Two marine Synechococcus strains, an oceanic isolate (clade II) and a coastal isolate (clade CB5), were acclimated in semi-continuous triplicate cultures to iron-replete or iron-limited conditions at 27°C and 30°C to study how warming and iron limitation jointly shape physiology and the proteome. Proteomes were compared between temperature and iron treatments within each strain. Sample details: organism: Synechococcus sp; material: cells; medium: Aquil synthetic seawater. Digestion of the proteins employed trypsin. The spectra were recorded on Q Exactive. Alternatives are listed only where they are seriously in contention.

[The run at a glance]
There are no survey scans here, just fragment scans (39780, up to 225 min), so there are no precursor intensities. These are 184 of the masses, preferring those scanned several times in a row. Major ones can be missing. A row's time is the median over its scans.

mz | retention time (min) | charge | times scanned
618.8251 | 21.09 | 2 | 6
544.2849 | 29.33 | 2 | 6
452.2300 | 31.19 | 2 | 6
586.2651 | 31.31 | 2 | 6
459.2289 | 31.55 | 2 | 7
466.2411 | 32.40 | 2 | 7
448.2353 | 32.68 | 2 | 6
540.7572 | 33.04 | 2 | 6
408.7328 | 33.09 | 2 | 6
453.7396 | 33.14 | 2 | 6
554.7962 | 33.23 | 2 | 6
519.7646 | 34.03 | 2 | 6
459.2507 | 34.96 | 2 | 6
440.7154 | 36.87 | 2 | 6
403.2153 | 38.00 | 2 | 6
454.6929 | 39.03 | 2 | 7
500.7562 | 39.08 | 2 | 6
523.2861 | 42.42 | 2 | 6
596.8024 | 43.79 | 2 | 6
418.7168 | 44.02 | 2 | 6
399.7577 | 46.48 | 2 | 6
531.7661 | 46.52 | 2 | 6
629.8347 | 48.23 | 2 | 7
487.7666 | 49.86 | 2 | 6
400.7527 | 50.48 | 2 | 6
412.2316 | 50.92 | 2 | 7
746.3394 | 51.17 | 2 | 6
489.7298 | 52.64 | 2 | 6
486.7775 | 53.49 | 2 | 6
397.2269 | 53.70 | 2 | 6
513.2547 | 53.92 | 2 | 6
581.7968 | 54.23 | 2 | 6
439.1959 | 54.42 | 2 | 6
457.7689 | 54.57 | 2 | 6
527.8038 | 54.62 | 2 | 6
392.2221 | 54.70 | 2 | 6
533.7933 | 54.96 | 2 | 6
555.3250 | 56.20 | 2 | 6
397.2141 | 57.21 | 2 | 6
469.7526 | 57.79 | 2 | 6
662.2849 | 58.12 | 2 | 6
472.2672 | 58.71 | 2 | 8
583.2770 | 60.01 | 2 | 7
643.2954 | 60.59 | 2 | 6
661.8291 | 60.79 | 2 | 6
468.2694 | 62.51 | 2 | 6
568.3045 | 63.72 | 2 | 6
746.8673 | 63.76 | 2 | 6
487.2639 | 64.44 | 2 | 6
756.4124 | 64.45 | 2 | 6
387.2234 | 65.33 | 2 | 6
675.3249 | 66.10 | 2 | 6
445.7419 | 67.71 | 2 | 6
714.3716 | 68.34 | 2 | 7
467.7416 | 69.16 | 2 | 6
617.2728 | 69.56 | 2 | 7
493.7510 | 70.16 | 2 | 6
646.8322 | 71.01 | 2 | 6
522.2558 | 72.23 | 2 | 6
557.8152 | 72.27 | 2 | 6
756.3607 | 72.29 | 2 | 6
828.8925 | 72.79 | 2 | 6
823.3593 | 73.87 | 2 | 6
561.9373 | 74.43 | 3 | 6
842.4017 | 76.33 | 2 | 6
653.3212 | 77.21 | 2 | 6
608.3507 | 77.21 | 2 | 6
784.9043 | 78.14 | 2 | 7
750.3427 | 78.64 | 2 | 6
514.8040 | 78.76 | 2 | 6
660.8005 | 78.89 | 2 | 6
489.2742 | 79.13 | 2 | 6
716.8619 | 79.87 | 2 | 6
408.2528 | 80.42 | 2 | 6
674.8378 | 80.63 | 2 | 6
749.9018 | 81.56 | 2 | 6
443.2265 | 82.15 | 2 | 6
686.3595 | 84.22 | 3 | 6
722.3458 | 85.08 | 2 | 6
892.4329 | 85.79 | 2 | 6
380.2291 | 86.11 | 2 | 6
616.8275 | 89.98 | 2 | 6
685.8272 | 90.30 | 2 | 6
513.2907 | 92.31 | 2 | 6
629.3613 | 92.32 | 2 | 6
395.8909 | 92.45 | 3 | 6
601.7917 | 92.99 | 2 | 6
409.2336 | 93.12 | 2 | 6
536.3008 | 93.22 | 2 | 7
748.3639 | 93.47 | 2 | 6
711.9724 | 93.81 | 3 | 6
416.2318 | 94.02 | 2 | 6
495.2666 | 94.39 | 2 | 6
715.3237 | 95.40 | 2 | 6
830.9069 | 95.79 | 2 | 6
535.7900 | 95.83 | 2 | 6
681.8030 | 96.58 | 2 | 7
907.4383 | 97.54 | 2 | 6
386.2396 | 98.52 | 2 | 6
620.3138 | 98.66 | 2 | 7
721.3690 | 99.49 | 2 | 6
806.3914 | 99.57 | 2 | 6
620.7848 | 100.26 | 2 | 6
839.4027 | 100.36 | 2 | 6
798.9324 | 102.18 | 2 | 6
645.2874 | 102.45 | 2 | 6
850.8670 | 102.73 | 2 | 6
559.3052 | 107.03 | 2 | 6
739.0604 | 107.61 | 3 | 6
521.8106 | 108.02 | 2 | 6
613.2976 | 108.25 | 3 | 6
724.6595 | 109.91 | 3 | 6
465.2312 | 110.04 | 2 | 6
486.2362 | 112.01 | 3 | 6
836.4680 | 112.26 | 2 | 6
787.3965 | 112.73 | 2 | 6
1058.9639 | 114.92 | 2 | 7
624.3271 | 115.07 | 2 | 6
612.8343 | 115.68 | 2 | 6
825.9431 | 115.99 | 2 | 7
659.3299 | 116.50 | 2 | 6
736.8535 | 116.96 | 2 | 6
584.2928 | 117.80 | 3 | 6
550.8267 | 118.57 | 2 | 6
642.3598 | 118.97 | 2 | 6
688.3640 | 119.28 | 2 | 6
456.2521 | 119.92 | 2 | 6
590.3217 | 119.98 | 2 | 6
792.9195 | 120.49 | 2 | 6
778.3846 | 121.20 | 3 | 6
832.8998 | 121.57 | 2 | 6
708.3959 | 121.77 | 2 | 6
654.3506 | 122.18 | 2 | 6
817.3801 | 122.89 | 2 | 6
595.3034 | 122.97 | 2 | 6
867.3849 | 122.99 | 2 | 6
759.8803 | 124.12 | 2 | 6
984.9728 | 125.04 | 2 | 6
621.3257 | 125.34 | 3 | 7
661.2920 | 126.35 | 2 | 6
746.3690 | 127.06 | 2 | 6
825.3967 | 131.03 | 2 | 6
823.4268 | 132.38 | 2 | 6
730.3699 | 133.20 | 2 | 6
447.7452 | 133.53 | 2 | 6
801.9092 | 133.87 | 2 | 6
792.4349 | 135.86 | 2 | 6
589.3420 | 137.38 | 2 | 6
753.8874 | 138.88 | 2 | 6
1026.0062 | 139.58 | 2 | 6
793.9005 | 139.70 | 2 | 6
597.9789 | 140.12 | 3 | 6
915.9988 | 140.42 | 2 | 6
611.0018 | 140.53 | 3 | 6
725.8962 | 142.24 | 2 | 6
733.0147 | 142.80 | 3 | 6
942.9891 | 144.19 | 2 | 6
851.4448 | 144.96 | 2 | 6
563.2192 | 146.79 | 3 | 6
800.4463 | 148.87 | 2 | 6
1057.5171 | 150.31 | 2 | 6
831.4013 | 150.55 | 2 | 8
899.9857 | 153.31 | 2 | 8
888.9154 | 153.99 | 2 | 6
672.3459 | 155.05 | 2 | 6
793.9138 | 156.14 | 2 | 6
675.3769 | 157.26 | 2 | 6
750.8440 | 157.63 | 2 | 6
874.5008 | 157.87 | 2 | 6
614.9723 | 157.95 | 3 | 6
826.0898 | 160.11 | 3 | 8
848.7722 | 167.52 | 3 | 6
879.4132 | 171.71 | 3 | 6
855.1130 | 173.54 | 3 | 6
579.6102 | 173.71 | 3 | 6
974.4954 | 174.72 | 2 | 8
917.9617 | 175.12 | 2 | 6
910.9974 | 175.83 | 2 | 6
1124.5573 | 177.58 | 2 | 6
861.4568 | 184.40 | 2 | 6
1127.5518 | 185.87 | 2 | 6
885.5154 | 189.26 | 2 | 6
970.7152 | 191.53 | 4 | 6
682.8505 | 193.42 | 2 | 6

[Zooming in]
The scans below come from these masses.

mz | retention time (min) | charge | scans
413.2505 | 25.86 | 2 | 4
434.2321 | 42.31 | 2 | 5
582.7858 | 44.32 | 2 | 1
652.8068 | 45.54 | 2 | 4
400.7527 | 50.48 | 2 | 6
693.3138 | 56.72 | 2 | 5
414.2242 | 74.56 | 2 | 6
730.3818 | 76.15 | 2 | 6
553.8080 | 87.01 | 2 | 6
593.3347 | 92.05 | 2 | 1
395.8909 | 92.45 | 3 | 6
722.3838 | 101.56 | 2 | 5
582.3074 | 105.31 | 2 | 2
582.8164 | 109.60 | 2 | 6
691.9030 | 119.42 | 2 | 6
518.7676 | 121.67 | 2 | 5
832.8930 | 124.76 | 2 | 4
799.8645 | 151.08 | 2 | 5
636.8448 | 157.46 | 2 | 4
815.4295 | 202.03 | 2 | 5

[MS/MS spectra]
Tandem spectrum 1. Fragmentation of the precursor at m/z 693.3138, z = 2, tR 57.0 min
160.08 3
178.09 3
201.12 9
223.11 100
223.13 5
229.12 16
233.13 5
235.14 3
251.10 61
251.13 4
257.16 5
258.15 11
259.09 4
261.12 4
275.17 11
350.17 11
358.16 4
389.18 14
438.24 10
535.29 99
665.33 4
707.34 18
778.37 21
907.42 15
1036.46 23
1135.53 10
Annotated peaks:
- 275.17: y2 +QK
- 438.24: y3 +Y
- 535.29: y4 +P
- 707.34: y6 +GD
- 778.37: y7 +A
- 907.42: y8 +E
- 1036.46: y9 +E
- 1135.53: y10 +V
- 251.10: b2 +SY
- 350.17: b3 +V
- 257.16: y2-H2O
- 258.15: y2-NH3
- 223.11: a2
- 201.12: int VE-CO
- 229.12: int VE
- 233.13: int PY-CO
- 259.09: int EE
- 261.12: int PY
- 358.16: int VEE
- 389.18: int PYQ
First choice: SYVEEAGDPYQK
Probability: 99%

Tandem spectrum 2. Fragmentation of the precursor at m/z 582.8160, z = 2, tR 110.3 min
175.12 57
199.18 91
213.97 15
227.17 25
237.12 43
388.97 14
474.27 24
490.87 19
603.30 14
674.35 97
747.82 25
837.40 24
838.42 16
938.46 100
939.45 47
Annotated peaks:
- 175.12: y1 +R
- 474.27: y4 +LAD
- 603.30: y5 +E
- 674.35: y6 +A
- 837.40: y7 +Y
- 938.46: y8 +T
- 227.17: b2 +LL
- 199.18: a2
First choice: LLTYAELADR
Probability: 99%

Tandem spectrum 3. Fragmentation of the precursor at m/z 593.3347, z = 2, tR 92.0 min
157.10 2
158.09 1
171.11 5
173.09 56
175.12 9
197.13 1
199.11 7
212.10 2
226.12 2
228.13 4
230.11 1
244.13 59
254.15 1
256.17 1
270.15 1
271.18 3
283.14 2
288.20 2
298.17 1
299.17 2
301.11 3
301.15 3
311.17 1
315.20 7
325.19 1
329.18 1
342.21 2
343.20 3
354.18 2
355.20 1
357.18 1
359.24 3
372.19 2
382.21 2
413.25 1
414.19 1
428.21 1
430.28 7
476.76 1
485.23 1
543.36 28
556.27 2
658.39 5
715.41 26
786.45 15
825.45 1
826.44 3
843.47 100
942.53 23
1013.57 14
Annotated peaks:
- 175.12: y1 +R
- 288.20: y2 +L
- 359.24: y3 +A
- 430.28: y4 +A
- 543.36: y5 +I
- 658.39: y6 +D
- 715.41: y7 +G
- 786.45: y8 +A
- 843.47: y9 +G
- 942.53: y10 +V
- 1013.57: y11 +A
- 173.09: b2 +TA
- 244.13: b3 +A
- 343.20: b4 +V
- 158.09: y1-NH3
- 271.18: y2-NH3
- 342.21: y3-NH3
- 413.25: y4-NH3
- 825.45: y9-H2O
- 826.44: y9-NH3
- 226.12: b3-H2O
- 325.19: b4-H2O
- 382.21: b5-H2O
- 315.20: a4
- 157.10: int VG
- 171.11: int AV
- 228.13: int AVG
- 256.17: int IAA
- 299.17: int AAVG
- 301.11: int GAGD
- 357.18: int AGDI
First choice: TAAVGAGDIAALR
Probability: 99%

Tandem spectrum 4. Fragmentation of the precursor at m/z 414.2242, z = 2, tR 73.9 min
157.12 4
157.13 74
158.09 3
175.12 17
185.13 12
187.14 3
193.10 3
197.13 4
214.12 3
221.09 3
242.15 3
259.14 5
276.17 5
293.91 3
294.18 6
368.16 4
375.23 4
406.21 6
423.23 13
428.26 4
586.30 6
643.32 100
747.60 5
Annotated peaks:
- 175.12: y1 +R
- 276.17: y2 +T
- 423.23: y3 +F
- 586.30: y4 +Y
- 643.32: y5 +G
- 185.13: b2 +AI
- 242.15: b3 +G
- 158.09: y1-NH3
- 259.14: y2-NH3
- 406.21: y3-NH3
- 157.13: a2
- 193.10: int GY-CO
- 221.09: int GY
- 368.16: int GYF
First choice: AIGYFTR
Probability: 99%

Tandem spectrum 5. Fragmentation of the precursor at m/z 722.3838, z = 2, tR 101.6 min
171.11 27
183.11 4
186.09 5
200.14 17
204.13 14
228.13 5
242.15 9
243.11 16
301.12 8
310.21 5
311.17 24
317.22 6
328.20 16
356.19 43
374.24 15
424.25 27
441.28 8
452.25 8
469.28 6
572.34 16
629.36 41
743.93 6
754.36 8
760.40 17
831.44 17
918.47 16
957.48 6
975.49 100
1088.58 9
Annotated peaks:
- 204.13: y2 +GK
- 317.22: y3 +L
- 374.24: y4 +G
- 572.34: y6 +PT
- 629.36: y7 +G
- 760.40: y8 +M
- 831.44: y9 +A
- 918.47: y10 +S
- 975.49: y11 +G
- 1088.58: y12 +I
- 171.11: b2 +LG
- 242.15: b3 +A
- 356.19: b4 +N
- 469.28: b5 +I
- 957.48: y11-H2O
- 452.25: b5-NH3
- 328.20: a4
- 441.28: a5
- 186.09: int AN
- 200.14: int NI-CO
- 228.13: int NI
- 243.11: int GAN
First choice: LGANIGSAMGPTGLGK
Probability: 99%

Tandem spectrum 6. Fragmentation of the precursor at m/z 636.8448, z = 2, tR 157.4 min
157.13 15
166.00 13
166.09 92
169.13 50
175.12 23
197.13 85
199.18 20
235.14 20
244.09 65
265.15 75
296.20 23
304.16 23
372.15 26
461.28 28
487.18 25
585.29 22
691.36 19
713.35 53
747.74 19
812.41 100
Annotated peaks:
- 166.09: y1 +F
- 265.15: y2 +V
- 461.28: y4 +PV
- 585.29: b5
- 713.35: b6 +Q
- 812.41: b7 +V
- 199.18: a2
- 169.13: int VP-CO
- 197.13: int VP
- 244.09: int DQ
- 296.20: int VPV
- 372.15: int QDQ
- 487.18: int DQDQ
First choice: LIDQDQVPVVF
Probability: 99%

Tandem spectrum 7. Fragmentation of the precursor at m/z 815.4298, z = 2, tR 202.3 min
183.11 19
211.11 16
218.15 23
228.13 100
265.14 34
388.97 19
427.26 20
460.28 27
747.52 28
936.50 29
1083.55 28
Annotated peaks:
- 218.15: y2 +AK
- 460.28: y4 +LE
- 936.50: y8
- 1083.55: y9 +F
- 228.13: b2 +LN
- 211.11: b2-NH3
- 427.26: int EALL
First choice: LNFTAFYEALLEAK
Probability: 90%

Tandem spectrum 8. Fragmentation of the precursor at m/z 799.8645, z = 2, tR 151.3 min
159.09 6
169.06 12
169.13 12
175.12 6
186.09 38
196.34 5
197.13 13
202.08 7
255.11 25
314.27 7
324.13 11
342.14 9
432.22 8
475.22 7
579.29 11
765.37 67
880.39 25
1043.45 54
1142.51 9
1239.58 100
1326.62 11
Annotated peaks:
- 175.12: y1 +R
- 432.22: y3 +QE
- 579.29: y4 +F
- 765.37: y5 +W
- 880.39: y6 +D
- 1043.45: y7 +Y
- 1142.51: y8 +V
- 1239.58: y9 +P
- 1326.62: y10 +S
- 186.09: b2 +AN
- 169.06: b2-NH3
- 255.11: b3-H2O
- 342.14: b4-H2O
- 169.13: int PV-CO
- 197.13: int PV
- 202.08: int NS
- 475.22: int PVYD
- 159.09: imm W
First choice: ANSSPVYDWFQER
Probability: 99%

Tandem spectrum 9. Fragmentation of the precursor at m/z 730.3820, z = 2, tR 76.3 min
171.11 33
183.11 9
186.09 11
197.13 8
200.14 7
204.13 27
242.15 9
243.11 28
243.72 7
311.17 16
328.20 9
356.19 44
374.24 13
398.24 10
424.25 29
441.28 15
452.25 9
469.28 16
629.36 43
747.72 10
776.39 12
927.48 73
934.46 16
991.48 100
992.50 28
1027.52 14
Compared with scan 5, this peptide measures about 16.00 Da heavier. Recurring here: scan 5's b2, b3, b4, b5, y2, y4 and y7. Moved by the same mass: scan 5's y8 to 776.39, y10 to 934.46, y11 to 991.48.
Annotated peaks:
- 204.13: y2 +GK
- 374.24: y4 +GL
- 629.36: y7 +GPT
- 776.39: y8 +M[Oxidation]
- 934.46: y10 +SA
- 991.48: y11 +G
- 171.11: b2 +LG
- 242.15: b3 +A
- 356.19: b4 +N
- 469.28: b5 +I
- 927.48: y11-CH4SO
- 452.25: b5-NH3
- 328.20: a4
- 441.28: a5
- 186.09: int AN
- 243.11: int GAN
First choice: LGANIGSAM[Oxidation]GPTGLGK
Probability: 99%

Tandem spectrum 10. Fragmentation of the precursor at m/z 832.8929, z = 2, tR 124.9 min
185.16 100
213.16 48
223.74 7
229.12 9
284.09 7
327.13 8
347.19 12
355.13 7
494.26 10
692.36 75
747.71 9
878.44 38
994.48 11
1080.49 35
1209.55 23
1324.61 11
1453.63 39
Annotated peaks:
- 347.19: y3 +AEK
- 494.26: y4 +F
- 692.36: y6 +PT
- 878.44: y7 +W
- 1080.49: y9 +SD
- 213.16: b2 +IV
- 185.16: a2
- 229.12: int VE
First choice: IVEDGASDWPTFAEK
Probability: 90%

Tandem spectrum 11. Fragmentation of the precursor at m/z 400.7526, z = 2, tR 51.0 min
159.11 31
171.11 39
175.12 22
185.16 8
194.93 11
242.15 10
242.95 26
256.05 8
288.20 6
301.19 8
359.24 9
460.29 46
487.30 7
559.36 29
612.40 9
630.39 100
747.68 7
Annotated peaks:
- 175.12: y1 +R
- 359.24: y3 +LA
- 460.29: y4 +T
- 559.36: y5 +V
- 630.39: y6 +A
- 171.11: b2 +AV
- 242.15: b3 +A
First choice: AVAVTLAR
Probability: 99%

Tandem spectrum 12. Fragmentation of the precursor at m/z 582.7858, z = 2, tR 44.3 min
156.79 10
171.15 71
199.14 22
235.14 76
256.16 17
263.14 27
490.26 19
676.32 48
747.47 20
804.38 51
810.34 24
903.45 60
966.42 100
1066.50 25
Annotated peaks:
- 810.34: y6
- 966.42: y8 +GV
- 199.14: b2 +VV
- 256.16: b3 +G
- 171.15: a2
First choice: VVGVNDDQYR
Probability: 80%
Could also be: something unlisted [20%]

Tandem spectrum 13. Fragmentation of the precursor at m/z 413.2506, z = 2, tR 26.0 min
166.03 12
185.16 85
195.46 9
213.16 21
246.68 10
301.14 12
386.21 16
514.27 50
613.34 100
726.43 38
Annotated peaks:
- 386.21: y3 +NPR
- 514.27: y4 +Q
- 613.34: y5 +V
- 726.43: y6 +L
- 213.16: b2 +VL
- 185.16: a2
First choice: VLVQNPR
Probability: 99%

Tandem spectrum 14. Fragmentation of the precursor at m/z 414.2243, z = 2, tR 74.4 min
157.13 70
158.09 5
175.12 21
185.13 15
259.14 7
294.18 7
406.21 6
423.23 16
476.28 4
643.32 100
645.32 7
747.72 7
The same precursor as scan 4. Recurring here: scan 4's b2, y1, y3 and y5.
Annotated peaks:
- 175.12: y1 +R
- 423.23: y3 +FT
- 643.32: y5 +GY
- 185.13: b2 +AI
- 158.09: y1-NH3
- 259.14: y2-NH3
- 406.21: y3-NH3
- 157.13: a2
First choice: AIGYFTR
Probability: 80%
Could also be: something unlisted [20%]

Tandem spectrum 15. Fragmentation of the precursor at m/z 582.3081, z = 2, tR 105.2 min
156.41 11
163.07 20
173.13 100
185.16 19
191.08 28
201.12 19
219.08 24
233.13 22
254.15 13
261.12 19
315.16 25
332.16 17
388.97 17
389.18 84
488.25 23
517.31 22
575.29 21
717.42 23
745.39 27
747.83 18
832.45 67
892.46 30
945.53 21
Annotated peaks:
- 517.31: y5
- 717.42: y7 +SL
- 832.45: y8 +D
- 945.53: y9 +I
- 219.08: b2 +M[Oxidation]A
- 332.16: b3 +I
- 191.08: a2
First choice: M[Oxidation]AIDSLSALAR
Probability: 90%

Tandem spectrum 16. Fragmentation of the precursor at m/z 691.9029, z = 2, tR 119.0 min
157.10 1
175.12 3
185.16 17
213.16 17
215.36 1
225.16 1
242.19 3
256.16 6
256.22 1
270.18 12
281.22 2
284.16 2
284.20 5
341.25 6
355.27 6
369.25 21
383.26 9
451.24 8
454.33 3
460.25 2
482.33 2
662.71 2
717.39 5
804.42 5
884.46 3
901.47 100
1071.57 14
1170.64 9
Annotated peaks:
- 175.12: y1 +R
- 460.25: y4 +GVE
- 717.39: y7 +GVT
- 804.42: y8 +S
- 901.47: y9 +P
- 451.24: y9++
- 1071.57: y11 +GI
- 1170.64: y12 +V
- 213.16: b2 +LV
- 369.25: b4 +VG
- 482.33: b5 +I
- 185.16: a2
- 341.25: a4
- 454.33: a5
- 157.10: int VG
- 256.16: int VVG
- 270.18: int VGI
First choice: LVVGIPSGVTGVER
Probability: 99%

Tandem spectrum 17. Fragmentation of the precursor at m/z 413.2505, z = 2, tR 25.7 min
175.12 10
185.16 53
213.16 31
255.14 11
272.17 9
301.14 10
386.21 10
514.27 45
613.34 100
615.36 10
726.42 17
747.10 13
Same precursor as scan 13 and at about the same time. Shared peaks include scan 13's b2, y3, y4, y5 and y6.
Annotated peaks:
- 175.12: y1 +R
- 272.17: y2 +P
- 386.21: y3 +N
- 514.27: y4 +Q
- 613.34: y5 +V
- 726.42: y6 +L
- 213.16: b2 +VL
- 255.14: y2-NH3
- 185.16: a2
First choice: VLVQNPR
Probability: 99%

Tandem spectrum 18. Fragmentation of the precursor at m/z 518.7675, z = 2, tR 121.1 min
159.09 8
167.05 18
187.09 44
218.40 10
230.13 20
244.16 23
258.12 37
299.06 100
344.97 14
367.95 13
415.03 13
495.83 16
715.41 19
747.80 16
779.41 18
Annotated peaks:
- 244.16: y2 +PK
- 779.41: y7
- 258.12: b2 +AW
- 230.13: a2
- 159.09: imm W
First choice: AWLFM[Oxidation]GAPK
Probability: 45%
Could also be: something unlisted [55%]

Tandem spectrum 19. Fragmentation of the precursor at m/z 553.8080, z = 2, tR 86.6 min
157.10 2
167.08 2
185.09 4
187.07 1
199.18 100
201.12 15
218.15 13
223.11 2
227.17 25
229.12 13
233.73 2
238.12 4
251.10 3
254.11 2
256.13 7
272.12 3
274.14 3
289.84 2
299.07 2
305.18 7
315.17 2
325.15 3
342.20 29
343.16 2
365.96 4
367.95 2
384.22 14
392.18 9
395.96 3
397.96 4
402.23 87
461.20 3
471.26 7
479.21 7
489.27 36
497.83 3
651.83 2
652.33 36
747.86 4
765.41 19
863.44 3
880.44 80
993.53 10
Annotated peaks:
- 218.15: y2 +AK
- 305.18: y3 +S
- 402.23: y4 +P
- 489.27: y5 +S
- 652.33: y6 +Y
- 765.41: y7 +I
- 880.44: y8 +D
- 993.53: y9 +I
- 227.17: b2 +II
- 342.20: b3 +D
- 201.12: y2-NH3
- 384.22: y4-H2O
- 471.26: y5-H2O
- 199.18: a2
- 157.10: int SP-CO
- 167.08: int SP-H2O
- 185.09: int SP
- 223.11: int YS-CO
- 229.12: int ID
- 238.12: int PSA-H2O
- 251.10: int YS
- 254.11: int SPS-H2O
- 256.13: int PSA
- 272.12: int SPS
- 343.16: int SPSA
- 392.18: int DIY
- 479.21: int DIYS
First choice: IIDIYSPSAK
Probability: 99%

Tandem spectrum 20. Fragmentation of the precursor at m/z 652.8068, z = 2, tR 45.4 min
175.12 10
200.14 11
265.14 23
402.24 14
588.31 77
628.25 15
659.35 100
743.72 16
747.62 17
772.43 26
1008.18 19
Annotated peaks:
- 175.12: y1 +R
- 402.24: y3 +NI
- 588.31: y5 +GE
- 659.35: y6 +A
- 772.43: y7 +L
- 628.25: b6-H2O
First choice: ESDSNLAGENIR
Probability: 90%

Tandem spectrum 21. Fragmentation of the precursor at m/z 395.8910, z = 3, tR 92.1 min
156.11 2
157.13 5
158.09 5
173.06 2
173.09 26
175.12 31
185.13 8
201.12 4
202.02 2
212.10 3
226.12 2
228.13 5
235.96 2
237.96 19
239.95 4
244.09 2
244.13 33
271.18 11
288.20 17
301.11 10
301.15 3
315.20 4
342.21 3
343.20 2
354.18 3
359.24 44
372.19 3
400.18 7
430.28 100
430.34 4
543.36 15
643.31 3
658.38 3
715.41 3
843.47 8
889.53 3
Same neutral mass as scan 3, at another charge and at about the same time. Recurring here: scan 3's y1, y2, y3, y4, y5, y6, y7 and y9.
Annotated peaks:
- 175.12: y1 +R
- 288.20: y2 +L
- 359.24: y3 +A
- 430.28: y4 +A
- 543.36: y5 +I
- 658.38: y6 +D
- 715.41: y7 +G
- 843.47: y9 +GA
- 173.09: b2 +TA
- 244.13: b3 +A
- 343.20: b4 +V
- 643.31: b8
- 158.09: y1-NH3
- 271.18: y2-NH3
- 342.21: y3-NH3
- 226.12: b3-H2O
- 315.20: a4
- 157.13: int IA-CO
- 173.06: int GD
- 185.13: int IA
- 228.13: int AVG
- 244.09: int AGD
- 301.11: int GAGD
First choice: TAAVGAGDIAALR
Probability: 99%

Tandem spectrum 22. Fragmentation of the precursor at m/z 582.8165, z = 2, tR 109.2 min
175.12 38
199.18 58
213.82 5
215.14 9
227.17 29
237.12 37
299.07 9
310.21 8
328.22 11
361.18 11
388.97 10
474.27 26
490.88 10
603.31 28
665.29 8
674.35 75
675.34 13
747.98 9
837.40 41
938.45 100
Same precursor as scan 2. Recurring here: scan 2's b2, y1, y4, y5, y6, y7 and y8.
Annotated peaks:
- 175.12: y1 +R
- 361.18: y3 +AD
- 474.27: y4 +L
- 603.31: y5 +E
- 674.35: y6 +A
- 837.40: y7 +Y
- 938.45: y8 +T
- 227.17: b2 +LL
- 328.22: b3 +T
- 310.21: b3-H2O
- 199.18: a2
- 215.14: int LT
First choice: LLTYAELADR
Probability: 99%

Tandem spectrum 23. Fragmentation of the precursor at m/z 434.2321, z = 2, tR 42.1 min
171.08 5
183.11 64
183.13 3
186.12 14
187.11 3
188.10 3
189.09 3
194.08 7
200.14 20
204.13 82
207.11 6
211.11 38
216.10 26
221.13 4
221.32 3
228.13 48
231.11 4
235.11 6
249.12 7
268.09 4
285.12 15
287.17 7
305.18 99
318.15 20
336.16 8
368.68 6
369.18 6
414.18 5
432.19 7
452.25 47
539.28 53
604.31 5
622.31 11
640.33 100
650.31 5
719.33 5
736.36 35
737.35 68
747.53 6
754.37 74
Annotated peaks: no ion series assigned
First choice: unidentified

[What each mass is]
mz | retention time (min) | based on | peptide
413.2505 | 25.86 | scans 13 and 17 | VLVQNPR
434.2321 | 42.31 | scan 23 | no label
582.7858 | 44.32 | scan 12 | VVGVNDDQYR (uncertain)
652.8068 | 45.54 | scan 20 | ESDSNLAGENIR
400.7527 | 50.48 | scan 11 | AVAVTLAR
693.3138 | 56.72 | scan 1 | SYVEEAGDPYQK
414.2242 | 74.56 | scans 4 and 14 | AIGYFTR
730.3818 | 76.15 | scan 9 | LGANIGSAM[Oxidation]GPTGLGK
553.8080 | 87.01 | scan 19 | IIDIYSPSAK
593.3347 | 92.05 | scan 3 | TAAVGAGDIAALR
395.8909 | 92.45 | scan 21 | TAAVGAGDIAALR
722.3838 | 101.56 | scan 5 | LGANIGSAMGPTGLGK
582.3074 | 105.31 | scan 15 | M[Oxidation]AIDSLSALAR
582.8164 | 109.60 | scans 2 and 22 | LLTYAELADR
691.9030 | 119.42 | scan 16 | LVVGIPSGVTGVER
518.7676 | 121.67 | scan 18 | AWLFM[Oxidation]GAPK (only a guess)
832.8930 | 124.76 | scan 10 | IVEDGASDWPTFAEK
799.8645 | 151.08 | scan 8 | ANSSPVYDWFQER
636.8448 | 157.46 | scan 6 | LIDQDQVPVVF
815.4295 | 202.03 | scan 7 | LNFTAFYEALLEAK